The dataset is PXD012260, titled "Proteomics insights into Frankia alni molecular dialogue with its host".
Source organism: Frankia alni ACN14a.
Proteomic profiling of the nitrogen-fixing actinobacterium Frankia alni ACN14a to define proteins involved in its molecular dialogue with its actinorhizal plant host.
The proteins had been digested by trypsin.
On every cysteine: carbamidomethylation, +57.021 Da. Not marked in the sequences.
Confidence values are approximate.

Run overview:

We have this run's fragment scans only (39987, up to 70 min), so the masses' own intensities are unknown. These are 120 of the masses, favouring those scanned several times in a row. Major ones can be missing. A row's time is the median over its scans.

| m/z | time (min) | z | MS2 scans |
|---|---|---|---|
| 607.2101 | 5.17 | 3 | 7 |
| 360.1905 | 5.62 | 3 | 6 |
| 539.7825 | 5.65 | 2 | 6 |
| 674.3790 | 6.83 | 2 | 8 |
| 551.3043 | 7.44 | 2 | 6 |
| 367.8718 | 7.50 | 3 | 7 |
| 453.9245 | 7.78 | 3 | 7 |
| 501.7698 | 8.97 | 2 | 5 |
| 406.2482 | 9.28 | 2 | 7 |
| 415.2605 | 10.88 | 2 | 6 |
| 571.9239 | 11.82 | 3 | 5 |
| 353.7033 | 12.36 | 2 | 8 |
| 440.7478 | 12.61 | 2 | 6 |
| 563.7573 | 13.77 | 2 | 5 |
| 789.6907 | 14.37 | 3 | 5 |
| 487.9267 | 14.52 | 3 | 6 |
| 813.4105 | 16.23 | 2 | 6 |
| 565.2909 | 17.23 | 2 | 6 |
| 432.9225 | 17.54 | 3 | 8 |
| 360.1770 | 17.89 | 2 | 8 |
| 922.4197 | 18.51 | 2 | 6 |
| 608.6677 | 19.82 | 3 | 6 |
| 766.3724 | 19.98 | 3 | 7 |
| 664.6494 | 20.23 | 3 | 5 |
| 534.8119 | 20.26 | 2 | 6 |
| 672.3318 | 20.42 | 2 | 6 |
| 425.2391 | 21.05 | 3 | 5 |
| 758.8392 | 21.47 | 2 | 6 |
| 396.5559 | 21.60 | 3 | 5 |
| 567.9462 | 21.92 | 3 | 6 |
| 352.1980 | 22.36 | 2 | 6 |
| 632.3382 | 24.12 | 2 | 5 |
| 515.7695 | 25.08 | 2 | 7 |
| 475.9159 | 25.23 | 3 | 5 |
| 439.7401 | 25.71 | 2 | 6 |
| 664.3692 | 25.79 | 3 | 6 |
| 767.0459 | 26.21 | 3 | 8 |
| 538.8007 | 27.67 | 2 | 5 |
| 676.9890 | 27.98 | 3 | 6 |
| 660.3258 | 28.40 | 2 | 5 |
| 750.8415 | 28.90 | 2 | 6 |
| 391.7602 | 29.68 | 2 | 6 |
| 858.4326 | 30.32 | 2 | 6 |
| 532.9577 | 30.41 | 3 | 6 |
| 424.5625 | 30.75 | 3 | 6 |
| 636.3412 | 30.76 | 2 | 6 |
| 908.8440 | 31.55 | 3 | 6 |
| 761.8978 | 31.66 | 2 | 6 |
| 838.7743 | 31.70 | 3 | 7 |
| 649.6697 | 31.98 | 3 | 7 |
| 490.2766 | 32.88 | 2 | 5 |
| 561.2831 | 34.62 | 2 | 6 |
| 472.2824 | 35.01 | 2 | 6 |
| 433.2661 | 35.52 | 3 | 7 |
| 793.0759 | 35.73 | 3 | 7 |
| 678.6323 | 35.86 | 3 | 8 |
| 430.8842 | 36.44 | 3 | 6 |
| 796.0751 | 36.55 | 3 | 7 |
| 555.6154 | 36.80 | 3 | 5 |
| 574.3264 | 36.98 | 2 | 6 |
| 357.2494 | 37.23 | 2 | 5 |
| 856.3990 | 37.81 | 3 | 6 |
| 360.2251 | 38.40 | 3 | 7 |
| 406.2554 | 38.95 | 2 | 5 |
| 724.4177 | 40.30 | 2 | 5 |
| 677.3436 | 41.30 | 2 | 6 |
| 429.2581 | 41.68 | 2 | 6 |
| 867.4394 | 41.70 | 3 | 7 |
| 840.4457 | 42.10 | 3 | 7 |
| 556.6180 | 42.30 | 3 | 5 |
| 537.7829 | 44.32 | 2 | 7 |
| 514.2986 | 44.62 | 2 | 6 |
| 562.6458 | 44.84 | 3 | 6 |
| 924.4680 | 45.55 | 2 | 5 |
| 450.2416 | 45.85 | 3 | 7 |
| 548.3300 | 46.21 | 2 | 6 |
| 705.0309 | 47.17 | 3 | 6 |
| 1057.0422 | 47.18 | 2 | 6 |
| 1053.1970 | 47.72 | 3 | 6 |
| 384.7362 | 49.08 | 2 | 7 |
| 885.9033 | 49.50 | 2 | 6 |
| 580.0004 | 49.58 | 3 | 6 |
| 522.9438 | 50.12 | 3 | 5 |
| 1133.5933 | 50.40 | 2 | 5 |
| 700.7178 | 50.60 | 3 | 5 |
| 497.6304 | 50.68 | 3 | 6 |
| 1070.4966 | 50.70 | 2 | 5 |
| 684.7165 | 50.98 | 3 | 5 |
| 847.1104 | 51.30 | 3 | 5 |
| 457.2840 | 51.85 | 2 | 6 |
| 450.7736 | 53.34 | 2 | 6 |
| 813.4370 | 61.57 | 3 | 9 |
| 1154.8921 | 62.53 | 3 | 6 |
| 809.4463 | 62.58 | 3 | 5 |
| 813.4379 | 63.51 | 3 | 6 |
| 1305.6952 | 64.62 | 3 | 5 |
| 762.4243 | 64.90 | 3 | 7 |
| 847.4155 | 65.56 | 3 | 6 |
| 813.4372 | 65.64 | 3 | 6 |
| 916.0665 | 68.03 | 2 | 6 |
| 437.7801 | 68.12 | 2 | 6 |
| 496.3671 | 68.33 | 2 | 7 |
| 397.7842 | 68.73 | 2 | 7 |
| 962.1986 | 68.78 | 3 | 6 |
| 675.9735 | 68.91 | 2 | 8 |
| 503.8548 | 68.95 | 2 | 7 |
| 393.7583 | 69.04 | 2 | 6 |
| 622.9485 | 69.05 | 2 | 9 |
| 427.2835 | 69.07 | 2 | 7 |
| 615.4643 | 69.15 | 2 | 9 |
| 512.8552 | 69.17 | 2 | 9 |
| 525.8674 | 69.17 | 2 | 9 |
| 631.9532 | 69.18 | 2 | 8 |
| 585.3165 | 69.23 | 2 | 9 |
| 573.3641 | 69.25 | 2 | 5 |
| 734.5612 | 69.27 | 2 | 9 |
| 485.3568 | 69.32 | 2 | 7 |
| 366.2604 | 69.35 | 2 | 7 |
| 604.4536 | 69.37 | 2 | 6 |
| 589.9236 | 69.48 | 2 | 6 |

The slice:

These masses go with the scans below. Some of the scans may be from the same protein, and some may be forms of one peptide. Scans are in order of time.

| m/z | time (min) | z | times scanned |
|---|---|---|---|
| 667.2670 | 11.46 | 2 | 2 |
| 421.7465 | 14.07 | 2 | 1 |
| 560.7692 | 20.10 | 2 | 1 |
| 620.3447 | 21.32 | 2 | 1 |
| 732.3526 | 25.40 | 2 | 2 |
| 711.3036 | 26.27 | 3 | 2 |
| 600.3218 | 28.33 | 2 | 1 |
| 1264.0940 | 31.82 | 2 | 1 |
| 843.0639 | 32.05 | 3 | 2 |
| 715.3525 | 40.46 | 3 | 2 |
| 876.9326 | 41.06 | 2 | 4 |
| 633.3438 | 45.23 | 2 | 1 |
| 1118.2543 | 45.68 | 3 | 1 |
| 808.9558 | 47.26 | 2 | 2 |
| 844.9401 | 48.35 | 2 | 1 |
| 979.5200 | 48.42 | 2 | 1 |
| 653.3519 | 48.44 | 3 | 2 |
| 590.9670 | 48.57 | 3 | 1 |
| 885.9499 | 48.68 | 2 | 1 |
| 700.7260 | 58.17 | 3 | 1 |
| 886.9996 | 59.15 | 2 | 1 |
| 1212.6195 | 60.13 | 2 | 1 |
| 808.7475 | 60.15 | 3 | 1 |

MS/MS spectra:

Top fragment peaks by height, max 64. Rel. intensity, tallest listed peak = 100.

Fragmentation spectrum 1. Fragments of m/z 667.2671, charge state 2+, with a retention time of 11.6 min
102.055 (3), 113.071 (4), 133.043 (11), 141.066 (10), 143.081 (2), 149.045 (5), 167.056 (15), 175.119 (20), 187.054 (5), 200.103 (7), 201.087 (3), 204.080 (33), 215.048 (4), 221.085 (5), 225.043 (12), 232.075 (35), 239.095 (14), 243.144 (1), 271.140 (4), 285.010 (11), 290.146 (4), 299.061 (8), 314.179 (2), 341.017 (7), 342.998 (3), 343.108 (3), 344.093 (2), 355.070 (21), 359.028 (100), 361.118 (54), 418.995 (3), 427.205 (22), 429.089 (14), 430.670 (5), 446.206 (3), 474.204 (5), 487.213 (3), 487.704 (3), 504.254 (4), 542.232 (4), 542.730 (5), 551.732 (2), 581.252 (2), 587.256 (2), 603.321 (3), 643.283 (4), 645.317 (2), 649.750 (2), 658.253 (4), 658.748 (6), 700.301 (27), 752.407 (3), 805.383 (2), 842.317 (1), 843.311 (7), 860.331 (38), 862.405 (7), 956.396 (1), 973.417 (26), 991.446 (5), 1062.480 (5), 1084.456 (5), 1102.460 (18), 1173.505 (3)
Proposed peptide: CAELCGTDHDR (99%)
Source protein: Cytochrome c oxidase subunit 2 (cyoA, Q0RFI0)
Ion assignments: 102.055: E immonium; 133.043: a(1); 175.119: y(1); 201.087: internal AE; 204.080: a(2); 232.075: b(2); 290.146: y(2); 343.108: b(3)-18; 361.118: b(3); 427.205: y(3); 430.670: y(7)^2+; 446.206: a(4); 474.204: b(4); 487.213: y(8)^2+; 542.232: y(4); 542.730: y(9)-18^2+; 551.732: y(9)^2+; 587.256: y(10)^2+; 643.283: y(5); 658.748: prec-17^2+; 700.301: y(6); 842.317: y(7)-18; 843.311: y(7)-17; 860.331: y(7); 956.396: y(8)-17; 973.417: y(8); 1084.456: y(9)-18; 1102.460: y(9); 1173.505: y(10)

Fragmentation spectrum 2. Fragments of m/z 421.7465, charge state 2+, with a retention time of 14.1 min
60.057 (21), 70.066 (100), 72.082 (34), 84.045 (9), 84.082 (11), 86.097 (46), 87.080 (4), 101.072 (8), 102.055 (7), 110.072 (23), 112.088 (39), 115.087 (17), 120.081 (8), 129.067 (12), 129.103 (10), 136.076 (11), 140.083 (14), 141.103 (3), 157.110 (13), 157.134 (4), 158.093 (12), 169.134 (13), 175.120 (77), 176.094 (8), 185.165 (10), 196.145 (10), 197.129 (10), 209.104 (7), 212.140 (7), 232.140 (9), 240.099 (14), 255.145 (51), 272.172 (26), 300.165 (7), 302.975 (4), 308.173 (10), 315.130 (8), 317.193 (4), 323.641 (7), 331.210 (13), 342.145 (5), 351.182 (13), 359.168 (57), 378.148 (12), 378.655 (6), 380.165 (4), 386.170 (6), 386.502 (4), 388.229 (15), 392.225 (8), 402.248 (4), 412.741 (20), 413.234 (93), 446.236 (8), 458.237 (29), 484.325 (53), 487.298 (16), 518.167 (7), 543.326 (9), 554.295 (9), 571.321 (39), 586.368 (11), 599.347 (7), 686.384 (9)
Proposed peptide: RSDVLPR (99%)
Source protein: Cytochrome c oxidase subunit 2 (cyoA, Q0RFI0)
Ion assignments: 70.066: P immonium; 72.082: V immonium; 86.097: L/I immonium; 112.088: R-17 immonium; 157.110: y(1)-18; 158.093: y(1)-17; 175.120: y(1); 255.145: y(2)-17; 272.172: y(2); 342.145: b(3)-17; 359.168: b(3); 412.741: prec-18^2+; 413.234: prec-17^2+; 458.237: b(4); 484.325: y(4); 543.326: a(5); 554.295: b(5)-17; 571.321: b(5); 599.347: y(5); 686.384: y(6)
Likely interfering peptide: EQVVAAAR (2+), giving 317.193: y(3); 388.229: y(4); 487.298: y(5); 586.368: y(6)

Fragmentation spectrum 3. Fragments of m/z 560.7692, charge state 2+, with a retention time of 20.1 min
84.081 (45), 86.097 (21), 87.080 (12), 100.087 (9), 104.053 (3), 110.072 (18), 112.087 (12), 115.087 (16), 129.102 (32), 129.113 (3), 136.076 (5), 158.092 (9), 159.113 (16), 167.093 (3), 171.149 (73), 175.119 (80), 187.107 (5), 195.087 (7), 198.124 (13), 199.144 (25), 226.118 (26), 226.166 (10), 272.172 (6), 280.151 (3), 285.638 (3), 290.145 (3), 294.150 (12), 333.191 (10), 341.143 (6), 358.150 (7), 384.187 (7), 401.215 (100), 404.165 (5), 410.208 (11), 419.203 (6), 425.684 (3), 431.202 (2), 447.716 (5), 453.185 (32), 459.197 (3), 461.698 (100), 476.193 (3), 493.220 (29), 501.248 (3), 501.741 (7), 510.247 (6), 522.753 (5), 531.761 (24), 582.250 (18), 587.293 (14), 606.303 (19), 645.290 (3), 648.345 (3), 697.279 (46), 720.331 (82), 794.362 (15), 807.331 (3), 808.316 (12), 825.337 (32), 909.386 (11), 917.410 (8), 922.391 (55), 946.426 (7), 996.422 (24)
Proposed peptide: VVPQDEYDR (99%)
Source protein: Cytochrome c oxidase subunit 2 (cyoA, Q0RFI0)
Ion assignments: 112.087: R-17 immonium; 129.113: R immonium; 136.076: Y immonium; 158.092: y(1)-17; 171.149: a(2); 175.119: y(1); 198.124: internal PQ-28; 199.144: b(2); 226.118: internal PQ; 290.145: y(2); 341.143: internal PQD; 404.165: y(6)-18^2+; 453.185: y(7)-17^2+; 461.698: y(7)^2+; 582.250: y(4); 697.279: y(5); 807.331: y(6)-18; 808.316: y(6)-17; 825.337: y(6); 922.391: y(7)

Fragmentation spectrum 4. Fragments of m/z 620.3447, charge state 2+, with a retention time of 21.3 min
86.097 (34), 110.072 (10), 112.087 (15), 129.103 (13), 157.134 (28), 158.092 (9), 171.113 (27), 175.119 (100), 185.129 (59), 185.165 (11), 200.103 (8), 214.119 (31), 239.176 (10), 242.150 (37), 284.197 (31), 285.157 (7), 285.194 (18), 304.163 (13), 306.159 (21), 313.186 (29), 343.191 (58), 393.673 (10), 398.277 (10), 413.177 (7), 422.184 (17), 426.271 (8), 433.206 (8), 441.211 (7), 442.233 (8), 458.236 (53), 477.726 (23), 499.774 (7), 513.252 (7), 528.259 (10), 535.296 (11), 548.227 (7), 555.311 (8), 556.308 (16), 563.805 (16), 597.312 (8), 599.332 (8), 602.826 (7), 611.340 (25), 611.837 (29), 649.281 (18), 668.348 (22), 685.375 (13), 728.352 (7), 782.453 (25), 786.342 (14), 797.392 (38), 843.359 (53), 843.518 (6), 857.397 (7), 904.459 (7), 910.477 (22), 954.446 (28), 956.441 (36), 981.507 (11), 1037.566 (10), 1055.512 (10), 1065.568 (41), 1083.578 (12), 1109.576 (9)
Proposed peptide: LGAALEARPGER (99%)
Source protein: O-succinylbenzoate--CoA ligase (OSB-CoA synthetase) (O-succinylbenzoyl-CoA synthetase) (FRAAL1950, Q0RPD3)
Ion assignments: 86.097: L/I immonium; 112.087: R-17 immonium; 158.092: y(1)-17; 171.113: b(2); 175.119: y(1); 200.103: internal GAA; 242.150: b(3); 285.194: a(4); 304.163: y(2); 313.186: b(4); 343.191: y(6)^2+; 398.277: a(5); 426.271: b(5); 441.211: y(4)-17; 458.236: y(4); 499.774: y(9)^2+; 535.296: y(10)^2+; 555.311: b(6); 563.805: y(11)^2+; 597.312: y(5)-17; 611.340: prec-18^2+; 611.837: prec-17^2+; 668.348: y(6)-17; 685.375: y(6); 782.453: b(8); 797.392: y(7)-17; 910.477: y(8)-17; 981.507: y(9)-17; 1065.568: b(11); 1109.576: y(11)-17
Likely interfering peptide: ALVIGHTDEER (2+), giving 185.129: b(2); 284.197: b(3); 433.206: y(3); 649.281: y(5); 786.342: y(6); 843.359: y(7); 956.441: y(8); 1055.512: y(9)

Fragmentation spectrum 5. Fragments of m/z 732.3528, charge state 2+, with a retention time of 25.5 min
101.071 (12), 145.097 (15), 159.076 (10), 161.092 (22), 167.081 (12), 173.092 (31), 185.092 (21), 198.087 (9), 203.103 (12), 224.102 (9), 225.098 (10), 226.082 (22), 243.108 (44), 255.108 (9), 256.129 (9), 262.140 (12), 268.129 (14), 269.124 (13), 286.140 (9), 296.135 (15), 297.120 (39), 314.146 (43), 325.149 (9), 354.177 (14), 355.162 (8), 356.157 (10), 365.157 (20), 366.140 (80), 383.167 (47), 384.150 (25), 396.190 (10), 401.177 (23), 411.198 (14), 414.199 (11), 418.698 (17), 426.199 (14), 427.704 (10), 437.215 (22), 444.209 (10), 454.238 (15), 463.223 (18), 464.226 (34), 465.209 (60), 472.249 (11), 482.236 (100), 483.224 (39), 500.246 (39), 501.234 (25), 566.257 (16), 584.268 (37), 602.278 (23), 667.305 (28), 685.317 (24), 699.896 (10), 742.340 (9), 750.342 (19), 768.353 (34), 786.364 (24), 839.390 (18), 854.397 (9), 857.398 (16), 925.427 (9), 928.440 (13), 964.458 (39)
Proposed peptide: QNASVPSTSAGTTTAA (90%)
Source protein: Cytochrome c oxidase subunit 2 (cyoA, Q0RFI0)
Ion assignments: 101.071: a(1); 145.097: internal TA-28; 159.076: internal AS; 161.092: y(2); 167.081: internal PS-18; 173.092: internal TA; 185.092: internal PS; 203.103: internal TT; 225.098: b(2)-18; 226.082: b(2)-17; 243.108: b(2); 262.140: y(3); 268.129: internal PST-18; 286.140: internal PST; 296.135: b(3)-18; 297.120: b(3)-17; 314.146: b(3); 383.167: b(4)-18; 384.150: b(4)-17; 401.177: b(4); 444.209: internal PSTSA; 472.249: a(5); 482.236: b(5)-18; 483.224: b(5)-17; 500.246: b(5); 501.234: internal PSTSAG; 667.305: b(7)-17; 768.353: b(8)-17; 854.397: b(9)-18; 964.458: y(11)

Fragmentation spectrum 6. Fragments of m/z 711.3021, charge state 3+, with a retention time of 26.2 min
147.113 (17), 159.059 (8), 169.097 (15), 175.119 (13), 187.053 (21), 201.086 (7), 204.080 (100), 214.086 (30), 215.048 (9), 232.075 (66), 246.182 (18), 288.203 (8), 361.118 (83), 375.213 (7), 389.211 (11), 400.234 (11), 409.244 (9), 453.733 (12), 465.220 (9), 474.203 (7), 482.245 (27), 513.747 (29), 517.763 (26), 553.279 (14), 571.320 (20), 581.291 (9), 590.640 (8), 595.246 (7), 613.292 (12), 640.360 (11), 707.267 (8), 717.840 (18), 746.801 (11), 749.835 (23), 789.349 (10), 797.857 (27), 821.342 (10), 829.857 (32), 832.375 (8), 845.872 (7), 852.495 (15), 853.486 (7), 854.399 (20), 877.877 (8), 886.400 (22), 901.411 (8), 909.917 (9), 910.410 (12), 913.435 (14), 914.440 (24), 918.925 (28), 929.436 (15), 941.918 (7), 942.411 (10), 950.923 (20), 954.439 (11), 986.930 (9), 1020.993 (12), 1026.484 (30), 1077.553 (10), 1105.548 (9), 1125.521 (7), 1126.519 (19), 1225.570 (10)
Relative to scan 1, the neutral mass is about 798.36 Da heavier. Shared peaks include that scan's b(2), b(3) and b(4). Moved by the same mass, divided by the ion's charge: scan 1's y(3) to 1225.570 (y(9) here), y(7)^2+ to 829.857 (y(13)^2+ here), y(8)^2+ to 886.400 (y(14)^2+ here), y(9)^2+ to 950.923 (y(15)^2+ here).
Proposed peptide: CAELCGTDHDRM(+15.99)NFYVK (99%)
Source protein: Cytochrome c oxidase subunit 2 (cyoA, Q0RFI0)
Ion assignments: 147.113: y(1); 201.086: internal AE; 204.080: a(2); 232.075: b(2); 246.182: y(2); 361.118: b(3); 409.244: y(3); 474.203: b(4); 581.291: y(9)-64^2+; 613.292: y(9)^2+; 717.840: y(12)-64^2+; 749.835: y(12)^2+; 797.857: y(13)-64^2+; 821.342: y(13)-17^2+; 829.857: y(13)^2+; 854.399: y(14)-64^2+; 877.877: y(14)-17^2+; 886.400: y(14)^2+; 918.925: y(15)-64^2+; 941.918: y(15)-18^2+; 942.411: y(15)-17^2+; 950.923: y(15)^2+; 1225.570: y(9)

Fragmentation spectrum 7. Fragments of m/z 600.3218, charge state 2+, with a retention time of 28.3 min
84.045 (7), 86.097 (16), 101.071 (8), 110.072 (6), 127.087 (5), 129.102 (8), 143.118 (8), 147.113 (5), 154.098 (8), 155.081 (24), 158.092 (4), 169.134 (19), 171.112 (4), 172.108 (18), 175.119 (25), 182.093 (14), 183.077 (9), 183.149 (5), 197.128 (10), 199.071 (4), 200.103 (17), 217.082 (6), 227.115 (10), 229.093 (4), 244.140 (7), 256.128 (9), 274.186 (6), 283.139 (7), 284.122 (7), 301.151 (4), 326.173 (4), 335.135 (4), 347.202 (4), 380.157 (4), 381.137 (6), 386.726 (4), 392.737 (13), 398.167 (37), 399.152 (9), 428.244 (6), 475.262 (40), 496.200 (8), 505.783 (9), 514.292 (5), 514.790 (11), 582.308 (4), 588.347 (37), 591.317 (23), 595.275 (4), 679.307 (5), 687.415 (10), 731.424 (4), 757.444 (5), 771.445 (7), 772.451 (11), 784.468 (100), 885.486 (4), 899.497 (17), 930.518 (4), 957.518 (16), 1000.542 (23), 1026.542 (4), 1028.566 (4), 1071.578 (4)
Proposed peptide: QATDPVIGAATR (99%)
Source protein: TetR family transcriptional regulator (FRAAL1955, Q0RPC8)
Ion assignments: 84.045: Q-17 immonium; 86.097: L/I immonium; 101.071: a(1); 143.118: internal IG-28; 158.092: y(1)-17; 169.134: internal PV-28; 171.112: internal IG; 172.108: a(2); 175.119: y(1); 182.093: b(2)-18; 183.077: b(2)-17; 197.128: internal PV; 199.071: internal TD-18; 200.103: b(2); 217.082: internal TD; 283.139: b(3)-18; 284.122: b(3)-17; 301.151: b(3); 347.202: y(3); 392.737: y(8)^2+; 398.167: b(4)-18; 399.152: b(4)-17; 475.262: y(5); 496.200: b(5)-17; 588.347: y(6); 591.317: prec-18^2+; 595.275: b(6)-17; 687.415: y(7); 784.468: y(8); 899.497: y(9); 1000.542: y(10); 1071.578: y(11)

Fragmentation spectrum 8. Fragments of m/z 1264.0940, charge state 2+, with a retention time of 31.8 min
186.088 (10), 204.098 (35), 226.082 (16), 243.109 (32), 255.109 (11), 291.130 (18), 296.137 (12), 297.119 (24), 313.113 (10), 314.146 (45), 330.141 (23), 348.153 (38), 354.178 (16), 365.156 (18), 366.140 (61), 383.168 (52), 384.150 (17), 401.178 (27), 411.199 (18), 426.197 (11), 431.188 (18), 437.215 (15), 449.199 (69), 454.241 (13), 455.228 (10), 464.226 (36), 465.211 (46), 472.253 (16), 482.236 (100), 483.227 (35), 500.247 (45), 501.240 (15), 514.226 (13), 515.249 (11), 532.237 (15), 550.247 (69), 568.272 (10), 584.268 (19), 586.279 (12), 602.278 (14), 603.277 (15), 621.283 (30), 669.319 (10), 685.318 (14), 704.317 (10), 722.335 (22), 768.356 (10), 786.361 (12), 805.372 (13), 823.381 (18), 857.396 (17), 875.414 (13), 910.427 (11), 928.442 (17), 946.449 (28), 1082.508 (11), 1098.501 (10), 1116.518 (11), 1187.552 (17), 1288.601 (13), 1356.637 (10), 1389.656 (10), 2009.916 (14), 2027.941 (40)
Relative to scan 5, the neutral mass is about 1063.48 Da heavier. The peaks in common include scan 5's b(2), b(3), b(4) and b(5). Shifted by that mass: scan 5's y(11) to 2027.941 (y(23) here).
Proposed peptide: QNASVPSTSAGTTTAASTATTATTGSGQ (90%)
Source protein: Cytochrome c oxidase subunit 2 (cyoA, Q0RFI0)
Ion assignments: 186.088: y(2)-18; 204.098: y(2); 226.082: b(2)-17; 243.109: b(2); 291.130: y(3); 296.137: b(3)-18; 297.119: b(3)-17; 314.146: b(3); 330.141: y(4)-18; 348.153: y(4); 383.168: b(4)-18; 384.150: b(4)-17; 401.178: b(4); 431.188: y(5)-18; 449.199: y(5); 472.253: a(5); 482.236: b(5)-18; 500.247: b(5); 532.237: y(6)-18; 550.247: y(6); 603.277: y(7)-18; 621.283: y(7); 704.317: y(8)-18; 722.335: y(8); 768.356: b(8)-17; 805.372: y(9)-18; 823.381: y(9); 1356.637: b(15)-18; 2009.916: y(23)-18; 2027.941: y(23)

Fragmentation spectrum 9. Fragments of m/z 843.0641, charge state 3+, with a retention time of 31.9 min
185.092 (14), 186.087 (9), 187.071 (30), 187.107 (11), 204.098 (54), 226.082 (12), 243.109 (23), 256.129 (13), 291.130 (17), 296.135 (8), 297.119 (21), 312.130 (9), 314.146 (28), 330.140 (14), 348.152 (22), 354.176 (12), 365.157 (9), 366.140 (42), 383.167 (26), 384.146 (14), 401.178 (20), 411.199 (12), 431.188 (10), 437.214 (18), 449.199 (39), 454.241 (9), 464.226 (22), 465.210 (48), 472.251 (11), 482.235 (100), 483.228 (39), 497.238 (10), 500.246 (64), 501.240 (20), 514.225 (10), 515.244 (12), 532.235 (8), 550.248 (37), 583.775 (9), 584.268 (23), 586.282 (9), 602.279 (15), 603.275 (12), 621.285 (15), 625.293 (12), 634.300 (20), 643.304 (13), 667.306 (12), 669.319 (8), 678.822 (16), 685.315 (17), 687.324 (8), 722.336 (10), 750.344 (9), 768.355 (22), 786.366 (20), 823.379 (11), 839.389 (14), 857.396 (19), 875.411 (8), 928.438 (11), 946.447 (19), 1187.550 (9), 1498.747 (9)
The same neutral mass as scan 8, at another charge and at about the same time. The peaks in common include scan 8's y(2), y(3), y(4), y(5), y(6), y(7), y(8) and y(9).
Proposed peptide: QNASVPSTSAGTTTAASTATTATTGSGQ (90%)
Source protein: Cytochrome c oxidase subunit 2 (cyoA, Q0RFI0)
Ion assignments: 185.092: internal PS; 186.087: y(2)-18; 187.071: y(2)-17; 187.107: internal SV; 204.098: y(2); 226.082: b(2)-17; 243.109: b(2); 291.130: y(3); 296.135: b(3)-18; 297.119: b(3)-17; 314.146: b(3); 330.140: y(4)-18; 348.152: y(4); 383.167: b(4)-18; 401.178: b(4); 431.188: y(5)-18; 449.199: y(5); 472.251: a(5); 482.235: b(5)-18; 500.246: b(5); 532.235: y(6)-18; 550.248: y(6); 603.275: y(7)-18; 621.285: y(7); 667.306: b(7)-17; 722.336: y(8); 768.355: b(8)-17; 823.379: y(9)

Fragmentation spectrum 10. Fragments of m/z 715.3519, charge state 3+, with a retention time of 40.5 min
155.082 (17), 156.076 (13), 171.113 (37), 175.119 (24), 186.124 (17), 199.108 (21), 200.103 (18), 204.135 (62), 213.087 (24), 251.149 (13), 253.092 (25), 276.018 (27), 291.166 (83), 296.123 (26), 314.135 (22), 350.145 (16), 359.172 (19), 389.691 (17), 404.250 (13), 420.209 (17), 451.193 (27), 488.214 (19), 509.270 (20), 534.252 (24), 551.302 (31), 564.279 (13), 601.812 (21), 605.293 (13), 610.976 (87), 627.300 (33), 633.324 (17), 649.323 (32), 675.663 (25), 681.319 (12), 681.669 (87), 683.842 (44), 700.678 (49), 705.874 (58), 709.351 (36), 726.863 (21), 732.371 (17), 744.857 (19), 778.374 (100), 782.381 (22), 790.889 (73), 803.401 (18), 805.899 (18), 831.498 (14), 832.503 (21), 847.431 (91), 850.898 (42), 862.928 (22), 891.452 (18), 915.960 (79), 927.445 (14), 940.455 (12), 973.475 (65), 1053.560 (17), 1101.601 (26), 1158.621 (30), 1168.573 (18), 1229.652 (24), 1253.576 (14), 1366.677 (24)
Proposed peptide: TPDHIQFREELPFNESGK (99%)
Source protein: O-succinylbenzoate--CoA ligase (OSB-CoA synthetase) (O-succinylbenzoyl-CoA synthetase) (FRAAL1950, Q0RPD3)
Ion assignments: 171.113: a(2); 186.124: y(2)-18; 199.108: b(2); 204.135: y(2); 213.087: internal PD; 251.149: internal HI; 253.092: internal DH; 291.166: y(3); 296.123: b(3)-18; 314.135: b(3); 350.145: internal PDH; 359.172: internal PFN; 389.691: y(7)^2+; 420.209: y(4); 451.193: b(4); 488.214: internal PFNE; 534.252: y(5); 564.279: b(5); 610.976: y(15)^3+; 627.300: b(10)^2+; 649.323: y(16)^3+; 681.319: y(6); 681.669: y(17)^3+; 683.842: b(11)^2+; 709.351: prec-18^3+; 726.863: y(12)^2+; 732.371: b(12)^2+; 778.374: y(7); 782.381: y(13)-17^2+; 790.889: y(13)^2+; 805.899: b(13)^2+; 847.431: y(14)^2+; 862.928: b(14)^2+; 891.452: y(8); 915.960: y(15)^2+; 927.445: b(15)^2+; 973.475: y(16)^2+; 1366.677: b(11)

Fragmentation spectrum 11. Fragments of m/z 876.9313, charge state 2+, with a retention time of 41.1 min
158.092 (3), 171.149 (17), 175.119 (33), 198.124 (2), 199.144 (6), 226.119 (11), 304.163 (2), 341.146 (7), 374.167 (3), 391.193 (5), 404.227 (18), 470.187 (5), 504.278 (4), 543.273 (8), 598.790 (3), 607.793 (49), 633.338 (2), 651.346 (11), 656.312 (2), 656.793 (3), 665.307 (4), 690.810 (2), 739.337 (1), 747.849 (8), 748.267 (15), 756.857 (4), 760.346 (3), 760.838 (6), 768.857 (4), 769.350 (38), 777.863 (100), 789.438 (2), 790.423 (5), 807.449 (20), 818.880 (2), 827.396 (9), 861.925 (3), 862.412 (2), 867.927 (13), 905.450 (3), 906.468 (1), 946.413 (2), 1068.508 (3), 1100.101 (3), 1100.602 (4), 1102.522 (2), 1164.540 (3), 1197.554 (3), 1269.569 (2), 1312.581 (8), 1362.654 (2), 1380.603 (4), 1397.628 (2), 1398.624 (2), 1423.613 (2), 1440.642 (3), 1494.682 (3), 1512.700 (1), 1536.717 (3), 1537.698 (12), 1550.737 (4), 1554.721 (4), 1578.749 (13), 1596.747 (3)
Compared with scan 3, this peptide measures about 632.32 Da heavier. The peaks in common include scan 3's b(2) and y(1). Moved by the same mass, divided by the ion's charge: that scan's y(7) to 1554.721 (y(12) here), y(7)^2+ to 777.863 (y(12)^2+ here).
Proposed peptide: VVPQDEYDRFISER (99%)
Source protein: Cytochrome c oxidase subunit 2 (cyoA, Q0RFI0)
Ion assignments: 158.092: y(1)-17; 171.149: a(2); 175.119: y(1); 198.124: internal PQ-28; 199.144: b(2); 226.119: internal PQ; 304.163: y(2); 341.146: internal PQD; 374.167: y(3)-17; 391.193: y(3); 470.187: internal PQDE; 504.278: y(4); 543.273: y(8)^2+; 598.790: y(9)-18^2+; 607.793: y(9)^2+; 633.338: y(5)-18; 651.346: y(5); 656.793: y(10)-17^2+; 665.307: y(10)^2+; 768.857: y(12)-18^2+; 769.350: y(12)-17^2+; 777.863: y(12)^2+; 789.438: y(6)-18; 790.423: y(6)-17; 807.449: y(6); 818.880: y(13)-17^2+; 827.396: y(13)^2+; 867.927: prec-18^2+; 905.450: y(7)-17; 946.413: b(8); 1068.508: y(8)-17; 1102.522: b(9); 1197.554: y(9)-17; 1312.581: y(10)-17; 1440.642: y(11)-17; 1536.717: y(12)-18; 1537.698: y(12)-17; 1554.721: y(12); 1578.749: b(13)

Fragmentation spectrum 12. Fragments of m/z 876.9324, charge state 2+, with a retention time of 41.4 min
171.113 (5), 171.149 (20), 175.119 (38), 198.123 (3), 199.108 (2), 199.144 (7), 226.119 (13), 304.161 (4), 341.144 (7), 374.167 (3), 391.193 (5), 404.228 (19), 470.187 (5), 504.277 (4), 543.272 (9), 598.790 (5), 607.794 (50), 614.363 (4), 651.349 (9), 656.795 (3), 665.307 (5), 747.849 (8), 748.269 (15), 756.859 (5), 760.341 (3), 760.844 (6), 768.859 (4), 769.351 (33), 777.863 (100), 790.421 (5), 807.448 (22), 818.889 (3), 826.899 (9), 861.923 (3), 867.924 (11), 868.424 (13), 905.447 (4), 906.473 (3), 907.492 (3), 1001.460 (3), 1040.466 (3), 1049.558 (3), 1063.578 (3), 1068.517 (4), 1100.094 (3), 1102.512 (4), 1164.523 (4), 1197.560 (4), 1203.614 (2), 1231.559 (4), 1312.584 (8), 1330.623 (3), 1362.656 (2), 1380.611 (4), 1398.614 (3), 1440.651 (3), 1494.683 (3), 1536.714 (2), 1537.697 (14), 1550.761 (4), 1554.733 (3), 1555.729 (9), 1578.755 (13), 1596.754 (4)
The same precursor as scan 11 and at about the same time. Shared peaks include scan 11's y(4), y(5), y(6), y(8)^2+, y(9)^2+, y(10)^2+, y(12) and y(12)^2+.
Proposed peptide: VVPQDEYDRFISER (99%)
Source protein: Cytochrome c oxidase subunit 2 (cyoA, Q0RFI0)
Ion assignments: 171.149: a(2); 175.119: y(1); 198.123: internal PQ-28; 199.144: b(2); 226.119: internal PQ; 304.161: y(2); 341.144: internal PQD; 374.167: y(3)-17; 391.193: y(3); 470.187: internal PQDE; 504.277: y(4); 543.272: y(8)^2+; 598.790: y(9)-18^2+; 607.794: y(9)^2+; 651.349: y(5); 656.795: y(10)-17^2+; 665.307: y(10)^2+; 768.859: y(12)-18^2+; 769.351: y(12)-17^2+; 777.863: y(12)^2+; 790.421: y(6)-17; 807.448: y(6); 818.889: y(13)-17^2+; 867.924: prec-18^2+; 868.424: prec-17^2+; 905.447: y(7)-17; 1068.517: y(8)-17; 1102.512: b(9); 1197.560: y(9)-17; 1312.584: y(10)-17; 1362.656: b(11); 1440.651: y(11)-17; 1536.714: y(12)-18; 1537.697: y(12)-17; 1554.733: y(12); 1578.755: b(13)

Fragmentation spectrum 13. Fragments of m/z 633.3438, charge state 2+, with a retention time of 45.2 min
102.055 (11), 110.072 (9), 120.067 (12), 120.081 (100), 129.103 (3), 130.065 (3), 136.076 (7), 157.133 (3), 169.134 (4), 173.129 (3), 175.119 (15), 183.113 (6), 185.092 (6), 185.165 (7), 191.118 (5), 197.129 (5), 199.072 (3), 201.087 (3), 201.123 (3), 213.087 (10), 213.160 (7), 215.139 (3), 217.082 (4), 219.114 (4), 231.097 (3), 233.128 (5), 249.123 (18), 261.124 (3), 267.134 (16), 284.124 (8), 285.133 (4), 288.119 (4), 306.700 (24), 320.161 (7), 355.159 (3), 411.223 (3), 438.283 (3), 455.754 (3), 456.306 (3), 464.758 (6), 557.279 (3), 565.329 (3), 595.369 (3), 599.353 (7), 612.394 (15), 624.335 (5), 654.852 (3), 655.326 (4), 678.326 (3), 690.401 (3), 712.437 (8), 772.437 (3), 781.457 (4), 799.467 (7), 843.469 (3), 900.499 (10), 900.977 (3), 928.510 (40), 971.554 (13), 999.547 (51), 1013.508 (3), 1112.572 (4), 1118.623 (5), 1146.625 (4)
Proposed peptide: VLRTELSEAFT (90%)
Source protein: O-succinylbenzoate--CoA ligase (OSB-CoA synthetase) (O-succinylbenzoyl-CoA synthetase) (FRAAL1950, Q0RPD3)
Ion assignments: 102.055: y(1)-18; 120.067: y(1); 120.081: F immonium; 173.129: internal LS-28; 183.113: internal LS-18; 185.165: a(2); 191.118: internal AF-28; 199.072: internal SE-18; 201.087: internal EA; 201.123: internal LS; 213.087: internal TE-18; 213.160: b(2); 217.082: internal SE; 219.114: internal AF; 231.097: internal TE; 249.123: y(2)-18; 267.134: y(2); 288.119: internal SEA; 320.161: y(3)-18; 455.754: b(8)-18^2+; 464.758: b(8)^2+; 599.353: b(5); 624.335: prec-18^2+; 712.437: b(6); 781.457: b(7)-18; 799.467: b(7); 928.510: b(8); 971.554: a(9); 999.547: b(9); 1118.623: a(10); 1146.625: b(10)

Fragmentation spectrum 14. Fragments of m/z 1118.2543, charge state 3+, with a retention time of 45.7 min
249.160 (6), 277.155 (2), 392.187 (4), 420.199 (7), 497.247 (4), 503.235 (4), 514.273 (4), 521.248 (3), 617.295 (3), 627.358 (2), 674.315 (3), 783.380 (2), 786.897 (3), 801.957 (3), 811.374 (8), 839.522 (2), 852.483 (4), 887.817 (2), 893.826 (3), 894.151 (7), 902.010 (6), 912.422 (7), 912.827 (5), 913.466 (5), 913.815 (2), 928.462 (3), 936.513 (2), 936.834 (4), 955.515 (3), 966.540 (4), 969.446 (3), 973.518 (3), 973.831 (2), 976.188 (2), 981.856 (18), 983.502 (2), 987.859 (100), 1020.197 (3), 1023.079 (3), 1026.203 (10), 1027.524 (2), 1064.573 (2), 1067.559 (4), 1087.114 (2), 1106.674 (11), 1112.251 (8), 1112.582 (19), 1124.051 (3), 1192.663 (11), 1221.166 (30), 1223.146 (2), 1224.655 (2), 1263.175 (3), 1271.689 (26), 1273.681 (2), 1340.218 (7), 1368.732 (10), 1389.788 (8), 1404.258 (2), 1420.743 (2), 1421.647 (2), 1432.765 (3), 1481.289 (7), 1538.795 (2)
Proposed peptide: YIDPGAGHTGPNQIEVTGRPGEPAVLVLPQNR (99%)
Source protein: Cytochrome c oxidase subunit 2 (cyoA, Q0RFI0)
Ion assignments: 249.160: a(2); 277.155: b(2); 392.187: b(3); 420.199: internal PGAGH; 497.247: y(4)-17; 514.273: y(4); 521.248: internal PGAGHT; 617.295: b(6); 627.358: y(5); 674.315: b(7); 783.380: a(8); 801.957: y(15)^2+; 811.374: b(8); 839.522: y(7); 852.483: y(16)^2+; 902.010: y(17)^2+; 912.422: b(9); 966.540: y(18)^2+; 969.446: b(10); 987.859: y(29)^3+; 1023.079: y(19)^2+; 1026.203: y(30)^3+; 1087.114: y(20)^2+; 1106.674: y(10); 1112.251: prec-18^3+; 1112.582: prec-17^3+; 1124.051: b(22)^2+; 1192.663: y(22)^2+; 1221.166: y(23)^2+; 1263.175: y(24)-17^2+; 1271.689: y(24)^2+; 1340.218: y(25)^2+; 1368.732: y(26)^2+; 1389.788: y(13); 1404.258: y(27)^2+; 1432.765: y(28)^2+; 1481.289: y(29)^2+; 1538.795: y(30)^2+

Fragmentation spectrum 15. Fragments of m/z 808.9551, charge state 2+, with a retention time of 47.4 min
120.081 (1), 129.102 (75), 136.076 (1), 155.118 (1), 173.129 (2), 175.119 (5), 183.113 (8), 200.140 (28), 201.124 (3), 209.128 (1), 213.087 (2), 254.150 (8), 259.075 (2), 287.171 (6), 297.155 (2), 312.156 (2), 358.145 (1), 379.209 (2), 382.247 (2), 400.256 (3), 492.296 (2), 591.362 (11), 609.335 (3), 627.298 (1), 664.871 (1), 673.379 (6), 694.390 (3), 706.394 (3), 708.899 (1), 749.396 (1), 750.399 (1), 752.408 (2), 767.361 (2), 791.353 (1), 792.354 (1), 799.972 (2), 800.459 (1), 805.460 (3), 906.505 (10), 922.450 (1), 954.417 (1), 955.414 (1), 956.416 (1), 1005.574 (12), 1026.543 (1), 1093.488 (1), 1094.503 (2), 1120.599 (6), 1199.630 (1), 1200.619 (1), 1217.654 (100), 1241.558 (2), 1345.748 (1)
Proposed peptide: LSAKPDVTVDVIGFR (99%)
Source protein: Cytochrome c oxidase subunit 2 (cyoA, Q0RFI0)
Ion assignments: 120.081: F immonium; 173.129: a(2); 175.119: y(1); 183.113: b(2)-18; 200.140: internal AK; 201.124: b(2); 213.087: internal PD; 254.150: b(3)-18; 287.171: internal SAK; 312.156: internal PDV; 379.209: y(3); 382.247: b(4)-18; 400.256: b(4); 492.296: y(4); 591.362: y(5); 609.335: y(11)^2+; 627.298: internal PDVTVD; 664.871: y(12)-17^2+; 673.379: y(12)^2+; 706.394: y(6); 708.899: y(13)^2+; 752.408: y(14)^2+; 805.460: y(7); 906.505: y(8); 1005.574: y(9); 1026.543: b(10); 1120.599: y(10); 1200.619: y(11)-17; 1217.654: y(11); 1345.748: y(12)

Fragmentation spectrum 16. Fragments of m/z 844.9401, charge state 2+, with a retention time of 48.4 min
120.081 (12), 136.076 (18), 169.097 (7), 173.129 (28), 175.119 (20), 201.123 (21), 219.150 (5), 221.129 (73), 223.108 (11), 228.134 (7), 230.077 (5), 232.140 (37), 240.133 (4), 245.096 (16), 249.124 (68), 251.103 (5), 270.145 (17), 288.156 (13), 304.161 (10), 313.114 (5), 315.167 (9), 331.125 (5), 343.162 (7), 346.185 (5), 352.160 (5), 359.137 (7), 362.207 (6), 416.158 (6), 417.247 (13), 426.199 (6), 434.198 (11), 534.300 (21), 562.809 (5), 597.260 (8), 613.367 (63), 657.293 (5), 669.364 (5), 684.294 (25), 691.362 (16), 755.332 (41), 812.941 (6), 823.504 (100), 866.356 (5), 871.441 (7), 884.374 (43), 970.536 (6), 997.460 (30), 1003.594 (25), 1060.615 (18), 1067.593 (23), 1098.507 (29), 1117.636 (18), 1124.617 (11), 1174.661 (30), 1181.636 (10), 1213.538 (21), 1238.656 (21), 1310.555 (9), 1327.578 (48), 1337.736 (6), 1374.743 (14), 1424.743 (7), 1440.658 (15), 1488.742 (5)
Proposed peptide: SLSYGGGPM(+15.99)PLPVIER (99%)
Source protein: O-succinylbenzoate--CoA ligase (OSB-CoA synthetase) (O-succinylbenzoyl-CoA synthetase) (FRAAL1950, Q0RPD3)
Ion assignments: 136.076: Y immonium; 173.129: a(2); 175.119: y(1); 201.123: b(2); 270.145: b(3)-18; 288.156: b(3); 304.161: y(2); 359.137: internal GGPM(+15.99); 417.247: y(3); 534.300: y(9)^2+; 562.809: y(10)^2+; 613.367: y(5); 812.941: prec-64^2+; 823.504: y(7); 970.536: y(8); 1003.594: y(9)-64; 1060.615: y(10)-64; 1067.593: y(9); 1117.636: y(11)-64; 1124.617: y(10); 1174.661: y(12)-64; 1181.636: y(11); 1238.656: y(12); 1488.742: y(14)
Likely interfering peptide: TFINDTLEASYSDGR (2+), giving 232.140: y(2); 249.124: b(2); 362.207: b(3); 434.198: y(4); 597.260: y(5); 684.294: y(6); 755.332: y(7); 884.374: y(8); 997.460: y(9); 1098.507: y(10); 1213.538: y(11); 1327.578: y(12); 1440.658: y(13)

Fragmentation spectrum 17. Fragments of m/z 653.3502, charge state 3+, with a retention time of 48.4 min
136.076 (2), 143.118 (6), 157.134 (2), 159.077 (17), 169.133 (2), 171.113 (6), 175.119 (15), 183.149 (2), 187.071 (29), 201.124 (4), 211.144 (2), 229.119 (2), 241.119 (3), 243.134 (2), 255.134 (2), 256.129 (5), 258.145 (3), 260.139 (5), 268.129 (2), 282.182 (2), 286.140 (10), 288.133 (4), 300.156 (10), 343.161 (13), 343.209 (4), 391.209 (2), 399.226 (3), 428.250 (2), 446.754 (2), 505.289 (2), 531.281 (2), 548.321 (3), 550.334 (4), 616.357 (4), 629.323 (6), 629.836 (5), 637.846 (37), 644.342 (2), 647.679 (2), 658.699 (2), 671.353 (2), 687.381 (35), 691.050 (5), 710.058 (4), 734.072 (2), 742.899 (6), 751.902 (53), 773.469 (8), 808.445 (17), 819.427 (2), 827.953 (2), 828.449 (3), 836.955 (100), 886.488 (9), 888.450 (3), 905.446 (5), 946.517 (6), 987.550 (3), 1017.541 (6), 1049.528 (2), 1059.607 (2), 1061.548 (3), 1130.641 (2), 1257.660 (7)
Proposed peptide: DAVGIEVPVGERGEIYVR (99%)
Source protein: O-succinylbenzoate--CoA ligase (OSB-CoA synthetase) (O-succinylbenzoyl-CoA synthetase) (FRAAL1950, Q0RPD3)
Ion assignments: 136.076: Y immonium; 143.118: internal AV-28; 159.077: a(2); 171.113: internal AV; 175.119: y(1); 187.071: b(2); 201.124: internal EV-28; 229.119: internal EV; 243.134: internal IE; 258.145: a(3); 268.129: b(3)-18; 286.140: b(3); 300.156: internal GIE; 343.161: b(4); 399.226: internal VGIE; 446.754: y(7)^2+; 550.334: y(4); 637.846: y(11)^2+; 647.679: prec-17^3+; 687.381: y(12)^2+; 742.899: y(13)-18^2+; 751.902: y(13)^2+; 808.445: y(14)^2+; 827.953: y(15)-18^2+; 828.449: y(15)-17^2+; 836.955: y(15)^2+; 886.488: y(16)^2+; 1257.660: y(11)-17
Likely interfering peptide: RAYPKPLAISTEILLDR (3+), giving 391.209: b(3); 616.357: b(5); 946.517: y(8); 1059.607: y(9); 1130.641: y(10)

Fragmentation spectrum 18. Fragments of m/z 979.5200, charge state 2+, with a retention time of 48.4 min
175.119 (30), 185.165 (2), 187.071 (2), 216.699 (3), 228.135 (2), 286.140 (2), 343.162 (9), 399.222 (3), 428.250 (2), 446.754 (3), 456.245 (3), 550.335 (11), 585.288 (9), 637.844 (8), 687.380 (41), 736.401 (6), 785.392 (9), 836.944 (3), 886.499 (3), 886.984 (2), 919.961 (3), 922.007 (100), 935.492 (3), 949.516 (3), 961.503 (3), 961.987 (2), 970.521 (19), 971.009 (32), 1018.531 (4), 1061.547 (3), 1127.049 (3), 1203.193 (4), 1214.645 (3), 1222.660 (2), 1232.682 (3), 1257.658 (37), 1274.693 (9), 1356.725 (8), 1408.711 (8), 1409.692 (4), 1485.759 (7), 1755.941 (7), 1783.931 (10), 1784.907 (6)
The same neutral mass as scan 17, in a different charge state and at about the same time. Recurring here: scan 17's b(3), b(4), y(1), y(4), y(11)^2+, y(12)^2+, y(15)^2+ and y(16)^2+.
Proposed peptide: DAVGIEVPVGERGEIYVR (99%)
Source protein: O-succinylbenzoate--CoA ligase (OSB-CoA synthetase) (O-succinylbenzoyl-CoA synthetase) (FRAAL1950, Q0RPD3)
Ion assignments: 175.119: y(1); 187.071: b(2); 228.135: internal AVG; 286.140: b(3); 343.162: b(4); 399.222: internal VGIE; 428.250: a(5); 456.245: b(5); 550.335: y(4); 585.288: b(6); 637.844: y(11)^2+; 687.380: y(12)^2+; 736.401: y(6); 836.944: y(15)^2+; 886.499: y(16)^2+; 922.007: y(17)^2+; 970.521: prec-18^2+; 971.009: prec-17^2+; 1061.547: y(9)-17; 1222.660: b(12); 1257.658: y(11)-17; 1274.693: y(11); 1356.725: y(12)-17; 1408.711: b(14); 1485.759: y(13)-17; 1783.931: b(17)

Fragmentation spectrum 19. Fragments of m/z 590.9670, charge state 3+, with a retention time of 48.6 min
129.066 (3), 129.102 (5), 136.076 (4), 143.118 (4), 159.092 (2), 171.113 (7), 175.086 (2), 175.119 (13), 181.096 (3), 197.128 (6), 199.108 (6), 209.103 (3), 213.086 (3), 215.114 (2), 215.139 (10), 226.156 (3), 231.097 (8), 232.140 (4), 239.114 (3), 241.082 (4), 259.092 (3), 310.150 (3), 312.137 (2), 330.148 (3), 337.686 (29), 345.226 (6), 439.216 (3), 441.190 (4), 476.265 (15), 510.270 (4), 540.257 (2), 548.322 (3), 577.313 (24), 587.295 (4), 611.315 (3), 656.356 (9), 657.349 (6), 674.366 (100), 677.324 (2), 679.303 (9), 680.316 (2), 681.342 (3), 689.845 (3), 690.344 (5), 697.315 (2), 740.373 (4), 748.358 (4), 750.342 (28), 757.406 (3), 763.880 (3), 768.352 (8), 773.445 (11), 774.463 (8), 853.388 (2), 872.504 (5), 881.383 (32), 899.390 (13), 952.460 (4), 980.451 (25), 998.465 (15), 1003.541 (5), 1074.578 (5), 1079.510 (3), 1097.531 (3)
Proposed peptide: EESITHAMVVPTMLGR (99%)
Source protein: O-succinylbenzoate--CoA ligase (OSB-CoA synthetase) (O-succinylbenzoyl-CoA synthetase) (FRAAL1950, Q0RPD3)
Ion assignments: 143.118: internal LG-28; 171.113: internal LG; 175.119: y(1); 181.096: internal PT-18; 197.128: internal VP; 199.108: internal PT; 209.103: internal HA; 215.114: y(2)-17; 215.139: internal IT; 231.097: a(2); 232.140: y(2); 239.114: internal TH; 241.082: b(2)-18; 259.092: b(2); 310.150: internal THA; 312.137: internal PTM-18; 330.148: internal PTM; 337.686: y(6)^2+; 345.226: y(3); 441.190: internal THAM; 476.265: y(4); 540.257: b(10)-18^2+; 577.313: y(5); 656.356: y(6)-18; 674.366: y(6); 679.303: b(6)-18; 697.315: b(6); 750.342: b(7)-18; 768.352: b(7); 872.504: y(8); 881.383: b(8)-18; 899.390: b(8); 980.451: b(9)-18; 998.465: b(9); 1003.541: y(9); 1074.578: y(10); 1079.510: b(10)-18; 1097.531: b(10)

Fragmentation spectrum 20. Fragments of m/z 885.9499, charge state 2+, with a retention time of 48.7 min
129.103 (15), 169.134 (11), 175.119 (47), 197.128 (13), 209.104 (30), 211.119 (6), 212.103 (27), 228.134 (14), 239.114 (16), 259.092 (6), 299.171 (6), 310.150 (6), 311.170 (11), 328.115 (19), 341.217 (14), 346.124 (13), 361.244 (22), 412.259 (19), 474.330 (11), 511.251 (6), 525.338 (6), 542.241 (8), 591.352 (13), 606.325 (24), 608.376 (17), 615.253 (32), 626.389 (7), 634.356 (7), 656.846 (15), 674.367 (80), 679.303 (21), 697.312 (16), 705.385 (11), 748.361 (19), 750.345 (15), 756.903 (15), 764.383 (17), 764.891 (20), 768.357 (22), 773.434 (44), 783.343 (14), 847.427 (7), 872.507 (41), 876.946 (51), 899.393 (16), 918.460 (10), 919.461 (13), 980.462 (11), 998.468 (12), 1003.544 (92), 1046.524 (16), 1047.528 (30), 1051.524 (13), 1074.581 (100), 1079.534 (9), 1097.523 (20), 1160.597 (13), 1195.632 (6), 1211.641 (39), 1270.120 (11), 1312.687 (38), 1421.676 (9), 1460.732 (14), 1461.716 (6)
The same neutral mass as scan 19, in a different charge state and at about the same time. Shared peaks include that scan's b(8), b(9), b(10), y(1), y(6), y(8), y(9) and y(10).
Proposed peptide: EESITHAMVVPTMLGR (99%)
Source protein: O-succinylbenzoate--CoA ligase (OSB-CoA synthetase) (O-succinylbenzoyl-CoA synthetase) (FRAAL1950, Q0RPD3)
Ion assignments: 169.134: internal VP-28; 175.119: y(1); 197.128: internal VP; 209.104: internal HA; 211.119: internal TH-28; 239.114: internal TH; 259.092: b(2); 310.150: internal THA; 328.115: b(3)-18; 346.124: b(3); 542.241: b(5)-18; 606.325: y(11)^2+; 656.846: y(12)^2+; 674.367: y(6); 679.303: b(6)-18; 697.312: b(6); 750.345: b(7)-18; 756.903: y(14)^2+; 768.357: b(7); 773.434: y(7); 872.507: y(8); 876.946: prec-18^2+; 899.393: b(8); 980.462: b(9)-18; 998.468: b(9); 1003.544: y(9); 1074.581: y(10); 1079.534: b(10)-18; 1097.523: b(10); 1211.641: y(11); 1312.687: y(12)

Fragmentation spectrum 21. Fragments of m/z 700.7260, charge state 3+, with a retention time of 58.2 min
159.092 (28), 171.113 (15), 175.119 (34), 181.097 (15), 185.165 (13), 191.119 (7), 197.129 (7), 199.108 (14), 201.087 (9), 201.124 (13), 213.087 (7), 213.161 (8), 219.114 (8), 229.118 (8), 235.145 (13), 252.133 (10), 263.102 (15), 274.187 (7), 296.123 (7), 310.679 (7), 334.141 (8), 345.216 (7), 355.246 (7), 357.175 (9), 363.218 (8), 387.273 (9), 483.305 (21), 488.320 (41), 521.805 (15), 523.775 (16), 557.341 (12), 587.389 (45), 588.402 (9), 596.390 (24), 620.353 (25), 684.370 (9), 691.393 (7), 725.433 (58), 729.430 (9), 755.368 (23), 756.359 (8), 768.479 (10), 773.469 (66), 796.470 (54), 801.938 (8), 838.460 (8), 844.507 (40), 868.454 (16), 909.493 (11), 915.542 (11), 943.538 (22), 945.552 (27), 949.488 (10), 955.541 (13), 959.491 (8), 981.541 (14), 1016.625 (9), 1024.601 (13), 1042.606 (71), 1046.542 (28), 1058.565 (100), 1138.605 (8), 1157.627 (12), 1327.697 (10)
Proposed peptide: RVVQLEAFDPTAWVTIVR (99%)
Source protein: O-succinylbenzoate--CoA ligase (OSB-CoA synthetase) (O-succinylbenzoyl-CoA synthetase) (FRAAL1950, Q0RPD3)
Ion assignments: 159.092: W immonium; 171.113: internal PT-28; 175.119: y(1); 181.097: internal PT-18; 185.165: internal IV-28; 191.119: internal AF-28; 199.108: internal PT; 201.087: internal EA; 201.124: internal VT; 213.087: internal DP; 213.161: internal IV; 219.114: internal AF; 263.102: internal FD; 274.187: y(2); 334.141: internal AFD; 355.246: b(3); 363.218: b(6)^2+; 387.273: y(3); 483.305: b(4); 488.320: y(4); 521.805: y(9)^2+; 587.389: y(5); 596.390: b(5); 725.433: b(6); 768.479: a(7); 773.469: y(6); 796.470: b(7); 844.507: y(7); 915.542: a(8); 943.538: b(8); 945.552: y(8); 1024.601: y(9)-18; 1042.606: y(9); 1058.565: b(9); 1157.627: y(10); 1327.697: b(12)

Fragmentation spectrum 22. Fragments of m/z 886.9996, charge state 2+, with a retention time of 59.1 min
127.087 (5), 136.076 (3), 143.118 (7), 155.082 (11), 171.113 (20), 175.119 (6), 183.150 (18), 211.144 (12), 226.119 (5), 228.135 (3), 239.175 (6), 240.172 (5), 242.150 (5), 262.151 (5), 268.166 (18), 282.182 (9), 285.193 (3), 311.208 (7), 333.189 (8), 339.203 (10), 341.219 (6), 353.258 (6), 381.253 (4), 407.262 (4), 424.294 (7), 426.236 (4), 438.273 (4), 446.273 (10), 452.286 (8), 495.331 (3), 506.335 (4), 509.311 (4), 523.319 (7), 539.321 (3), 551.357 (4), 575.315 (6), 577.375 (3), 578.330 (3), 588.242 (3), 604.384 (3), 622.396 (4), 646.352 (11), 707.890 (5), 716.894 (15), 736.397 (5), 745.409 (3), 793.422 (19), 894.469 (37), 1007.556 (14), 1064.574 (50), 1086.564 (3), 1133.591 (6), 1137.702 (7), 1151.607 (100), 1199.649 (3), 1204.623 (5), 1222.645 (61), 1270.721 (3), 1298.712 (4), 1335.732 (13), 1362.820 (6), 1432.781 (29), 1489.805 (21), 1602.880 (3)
Proposed peptide: VALGPLASGLTFAELASR (99%)
Source protein: O-succinylbenzoate--CoA ligase (OSB-CoA synthetase) (O-succinylbenzoyl-CoA synthetase) (FRAAL1950, Q0RPD3)
Ion assignments: 127.087: internal GP-28; 143.118: a(2); 155.082: internal GP; 171.113: b(2); 175.119: y(1); 183.150: internal PL-28; 211.144: internal PL; 242.150: internal ALG; 262.151: y(2); 268.166: internal LGP; 282.182: internal PLA; 333.189: y(3); 339.203: internal ALGP; 341.219: b(4); 381.253: internal LGPL; 426.236: internal PLASG; 438.273: b(5); 446.273: y(4); 539.321: internal PLASGL; 551.357: b(6); 575.315: y(5); 604.384: b(7)-18; 622.396: b(7); 646.352: y(6); 707.890: y(14)-18^2+; 716.894: y(14)^2+; 736.397: y(15)-18^2+; 745.409: y(15)^2+; 793.422: y(7); 894.469: y(8); 1007.556: y(9); 1064.574: y(10); 1133.591: y(11)-18; 1151.607: y(11); 1222.645: y(12); 1335.732: y(13); 1432.781: y(14); 1489.805: y(15); 1602.880: y(16)
Likely interfering peptide: SAELFREPGVIVPQPGAVELLAVLR (3+), giving 1086.564: b(10); 1137.702: y(11); 1199.649: b(11); 1298.712: b(12); 1362.820: y(13)

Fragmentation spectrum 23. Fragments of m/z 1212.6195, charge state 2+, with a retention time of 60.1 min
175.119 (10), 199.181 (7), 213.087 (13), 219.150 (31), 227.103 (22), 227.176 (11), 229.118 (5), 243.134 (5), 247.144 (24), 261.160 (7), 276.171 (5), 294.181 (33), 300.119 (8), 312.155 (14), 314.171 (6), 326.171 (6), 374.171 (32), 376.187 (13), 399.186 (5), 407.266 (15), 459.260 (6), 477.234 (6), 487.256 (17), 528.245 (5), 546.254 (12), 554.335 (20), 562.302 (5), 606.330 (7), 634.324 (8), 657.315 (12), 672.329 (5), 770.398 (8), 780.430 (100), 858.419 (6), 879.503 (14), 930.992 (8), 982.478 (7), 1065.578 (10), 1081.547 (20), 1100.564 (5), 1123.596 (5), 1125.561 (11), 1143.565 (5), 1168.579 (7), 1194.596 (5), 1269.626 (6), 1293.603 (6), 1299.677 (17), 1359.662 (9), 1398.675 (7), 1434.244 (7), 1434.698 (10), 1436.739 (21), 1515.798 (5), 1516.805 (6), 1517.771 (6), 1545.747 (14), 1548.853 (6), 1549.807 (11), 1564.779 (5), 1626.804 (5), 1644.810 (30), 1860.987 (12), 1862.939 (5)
Proposed peptide: FVETSPDVIHSFWVPEFLFK (99%)
Source protein: Cytochrome c oxidase subunit 2 (cyoA, Q0RFI0)
Ion assignments: 213.087: internal PD; 219.150: a(2); 227.103: internal PE; 229.118: internal VE; 247.144: b(2); 261.160: internal FL; 276.171: y(2)-18; 294.181: y(2); 300.119: internal SPD; 312.155: internal PDV; 326.171: internal VPE; 374.171: internal PEF; 376.187: b(3); 399.186: internal SPDV; 407.266: y(3); 477.234: b(4); 487.256: internal PEFL; 546.254: b(5)-18; 554.335: y(4); 562.302: internal PDVIH; 634.324: internal PEFLF; 780.430: y(6); 879.503: y(7); 930.992: y(15)^2+; 1065.578: y(8); 1125.561: b(10); 1299.677: y(10); 1359.662: b(12); 1436.739: y(11); 1545.747: b(13); 1626.804: b(14)-18; 1644.810: b(14); 1860.987: y(15)

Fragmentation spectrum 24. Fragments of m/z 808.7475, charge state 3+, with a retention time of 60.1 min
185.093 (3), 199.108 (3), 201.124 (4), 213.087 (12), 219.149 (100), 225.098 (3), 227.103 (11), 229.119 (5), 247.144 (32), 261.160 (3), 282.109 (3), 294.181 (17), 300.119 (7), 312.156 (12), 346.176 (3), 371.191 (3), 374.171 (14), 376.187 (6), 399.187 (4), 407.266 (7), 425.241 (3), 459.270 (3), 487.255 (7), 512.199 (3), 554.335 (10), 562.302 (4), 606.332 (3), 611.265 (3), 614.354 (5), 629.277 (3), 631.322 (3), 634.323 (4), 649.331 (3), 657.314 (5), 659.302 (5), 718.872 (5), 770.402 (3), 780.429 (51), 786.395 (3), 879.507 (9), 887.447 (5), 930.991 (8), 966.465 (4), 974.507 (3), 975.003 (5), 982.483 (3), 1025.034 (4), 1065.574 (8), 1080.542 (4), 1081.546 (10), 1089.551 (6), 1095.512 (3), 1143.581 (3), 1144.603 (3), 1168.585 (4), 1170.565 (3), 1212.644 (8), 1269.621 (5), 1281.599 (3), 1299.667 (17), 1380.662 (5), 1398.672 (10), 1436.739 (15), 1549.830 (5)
Same neutral mass as scan 23, in a different charge state and at about the same time. Recurring here: scan 23's y(2), y(3), y(4), y(6), y(7), y(8), y(11) and y(15)^2+.
Proposed peptide: FVETSPDVIHSFWVPEFLFK (99%)
Source protein: Cytochrome c oxidase subunit 2 (cyoA, Q0RFI0)
Ion assignments: 185.093: internal SP; 199.108: internal PE-28; 201.124: internal VE-28; 213.087: internal PD; 219.149: a(2); 225.098: internal HS; 227.103: internal PE; 229.119: internal VE; 247.144: b(2); 261.160: internal FL; 282.109: internal SPD-18; 294.181: y(2); 300.119: internal SPD; 312.156: internal PDV; 374.171: internal PEF; 376.187: b(3); 399.187: internal SPDV; 407.266: y(3); 425.241: internal PDVI; 487.255: internal PEFL; 554.335: y(4); 562.302: internal PDVIH; 634.323: internal PEFLF; 649.331: internal PDVIHS; 718.872: y(11)^2+; 780.429: y(6); 879.507: y(7); 930.991: y(15)^2+; 974.507: y(16)^2+; 975.003: y(16)^2+ iso1; 1025.034: y(17)^2+; 1065.574: y(8); 1080.542: y(18)-18^2+; 1089.551: y(18)^2+; 1212.644: y(9); 1436.739: y(11); 1549.830: y(12)

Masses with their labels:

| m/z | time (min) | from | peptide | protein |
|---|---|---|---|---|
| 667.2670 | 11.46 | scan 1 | CAELCGTDHDR | cyoA |
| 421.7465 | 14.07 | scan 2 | RSDVLPR | cyoA |
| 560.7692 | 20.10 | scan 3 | VVPQDEYDR | cyoA |
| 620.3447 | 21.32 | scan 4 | LGAALEARPGER | O-succinylbenzoate--CoA ligase (OSB-CoA synthetase) (O-succinylbenzoyl-CoA synthetase) (Q0RPD3) |
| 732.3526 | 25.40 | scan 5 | QNASVPSTSAGTTTAA | cyoA |
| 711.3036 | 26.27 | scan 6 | CAELCGTDHDRM(+15.99)NFYVK | cyoA |
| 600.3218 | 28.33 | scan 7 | QATDPVIGAATR | TetR family transcriptional regulator (Q0RPC8) |
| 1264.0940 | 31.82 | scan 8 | QNASVPSTSAGTTTAASTATTATTGSGQ | cyoA |
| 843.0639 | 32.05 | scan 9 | QNASVPSTSAGTTTAASTATTATTGSGQ | cyoA |
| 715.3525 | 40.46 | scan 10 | TPDHIQFREELPFNESGK | O-succinylbenzoate--CoA ligase (OSB-CoA synthetase) (O-succinylbenzoyl-CoA synthetase) (Q0RPD3) |
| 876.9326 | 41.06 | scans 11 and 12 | VVPQDEYDRFISER | cyoA |
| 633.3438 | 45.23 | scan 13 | VLRTELSEAFT | O-succinylbenzoate--CoA ligase (OSB-CoA synthetase) (O-succinylbenzoyl-CoA synthetase) (Q0RPD3) |
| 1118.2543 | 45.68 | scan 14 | YIDPGAGHTGPNQIEVTGRPGEPAVLVLPQNR | cyoA |
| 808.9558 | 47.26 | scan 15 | LSAKPDVTVDVIGFR | cyoA |
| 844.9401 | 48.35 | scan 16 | SLSYGGGPM(+15.99)PLPVIER | O-succinylbenzoate--CoA ligase (OSB-CoA synthetase) (O-succinylbenzoyl-CoA synthetase) (Q0RPD3) |
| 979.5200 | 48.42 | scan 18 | DAVGIEVPVGERGEIYVR | O-succinylbenzoate--CoA ligase (OSB-CoA synthetase) (O-succinylbenzoyl-CoA synthetase) (Q0RPD3) |
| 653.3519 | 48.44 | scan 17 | DAVGIEVPVGERGEIYVR | O-succinylbenzoate--CoA ligase (OSB-CoA synthetase) (O-succinylbenzoyl-CoA synthetase) (Q0RPD3) |
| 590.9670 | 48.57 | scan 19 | EESITHAMVVPTMLGR | O-succinylbenzoate--CoA ligase (OSB-CoA synthetase) (O-succinylbenzoyl-CoA synthetase) (Q0RPD3) |
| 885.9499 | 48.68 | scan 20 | EESITHAMVVPTMLGR | O-succinylbenzoate--CoA ligase (OSB-CoA synthetase) (O-succinylbenzoyl-CoA synthetase) (Q0RPD3) |
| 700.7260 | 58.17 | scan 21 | RVVQLEAFDPTAWVTIVR | O-succinylbenzoate--CoA ligase (OSB-CoA synthetase) (O-succinylbenzoyl-CoA synthetase) (Q0RPD3) |
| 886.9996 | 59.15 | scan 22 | VALGPLASGLTFAELASR | O-succinylbenzoate--CoA ligase (OSB-CoA synthetase) (O-succinylbenzoyl-CoA synthetase) (Q0RPD3) |
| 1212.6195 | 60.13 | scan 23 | FVETSPDVIHSFWVPEFLFK | cyoA |
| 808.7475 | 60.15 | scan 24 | FVETSPDVIHSFWVPEFLFK | cyoA |

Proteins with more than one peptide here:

- Scans 1, 2, 3, 5, 6, 8, 9, 11, 12, 14, 15, 23 and 24: 10 peptides of Cytochrome c oxidase subunit 2 (cyoA, Q0RFI0). These scans cover residues 71-77, 114-128, 135-166, 170-189 and 214-272 of its 272 residues.
- Scans 4, 10, 13, 16, 17, 18, 19, 20, 21 and 22: 8 peptides of O-succinylbenzoate--CoA ligase (OSB-CoA synthetase) (O-succinylbenzoyl-CoA synthetase) (FRAAL1950, Q0RPD3). These scans cover residues 18-35, 39-50, 211-244, 261-276, 338-355, 467-484 and 489-499 of its 499 residues.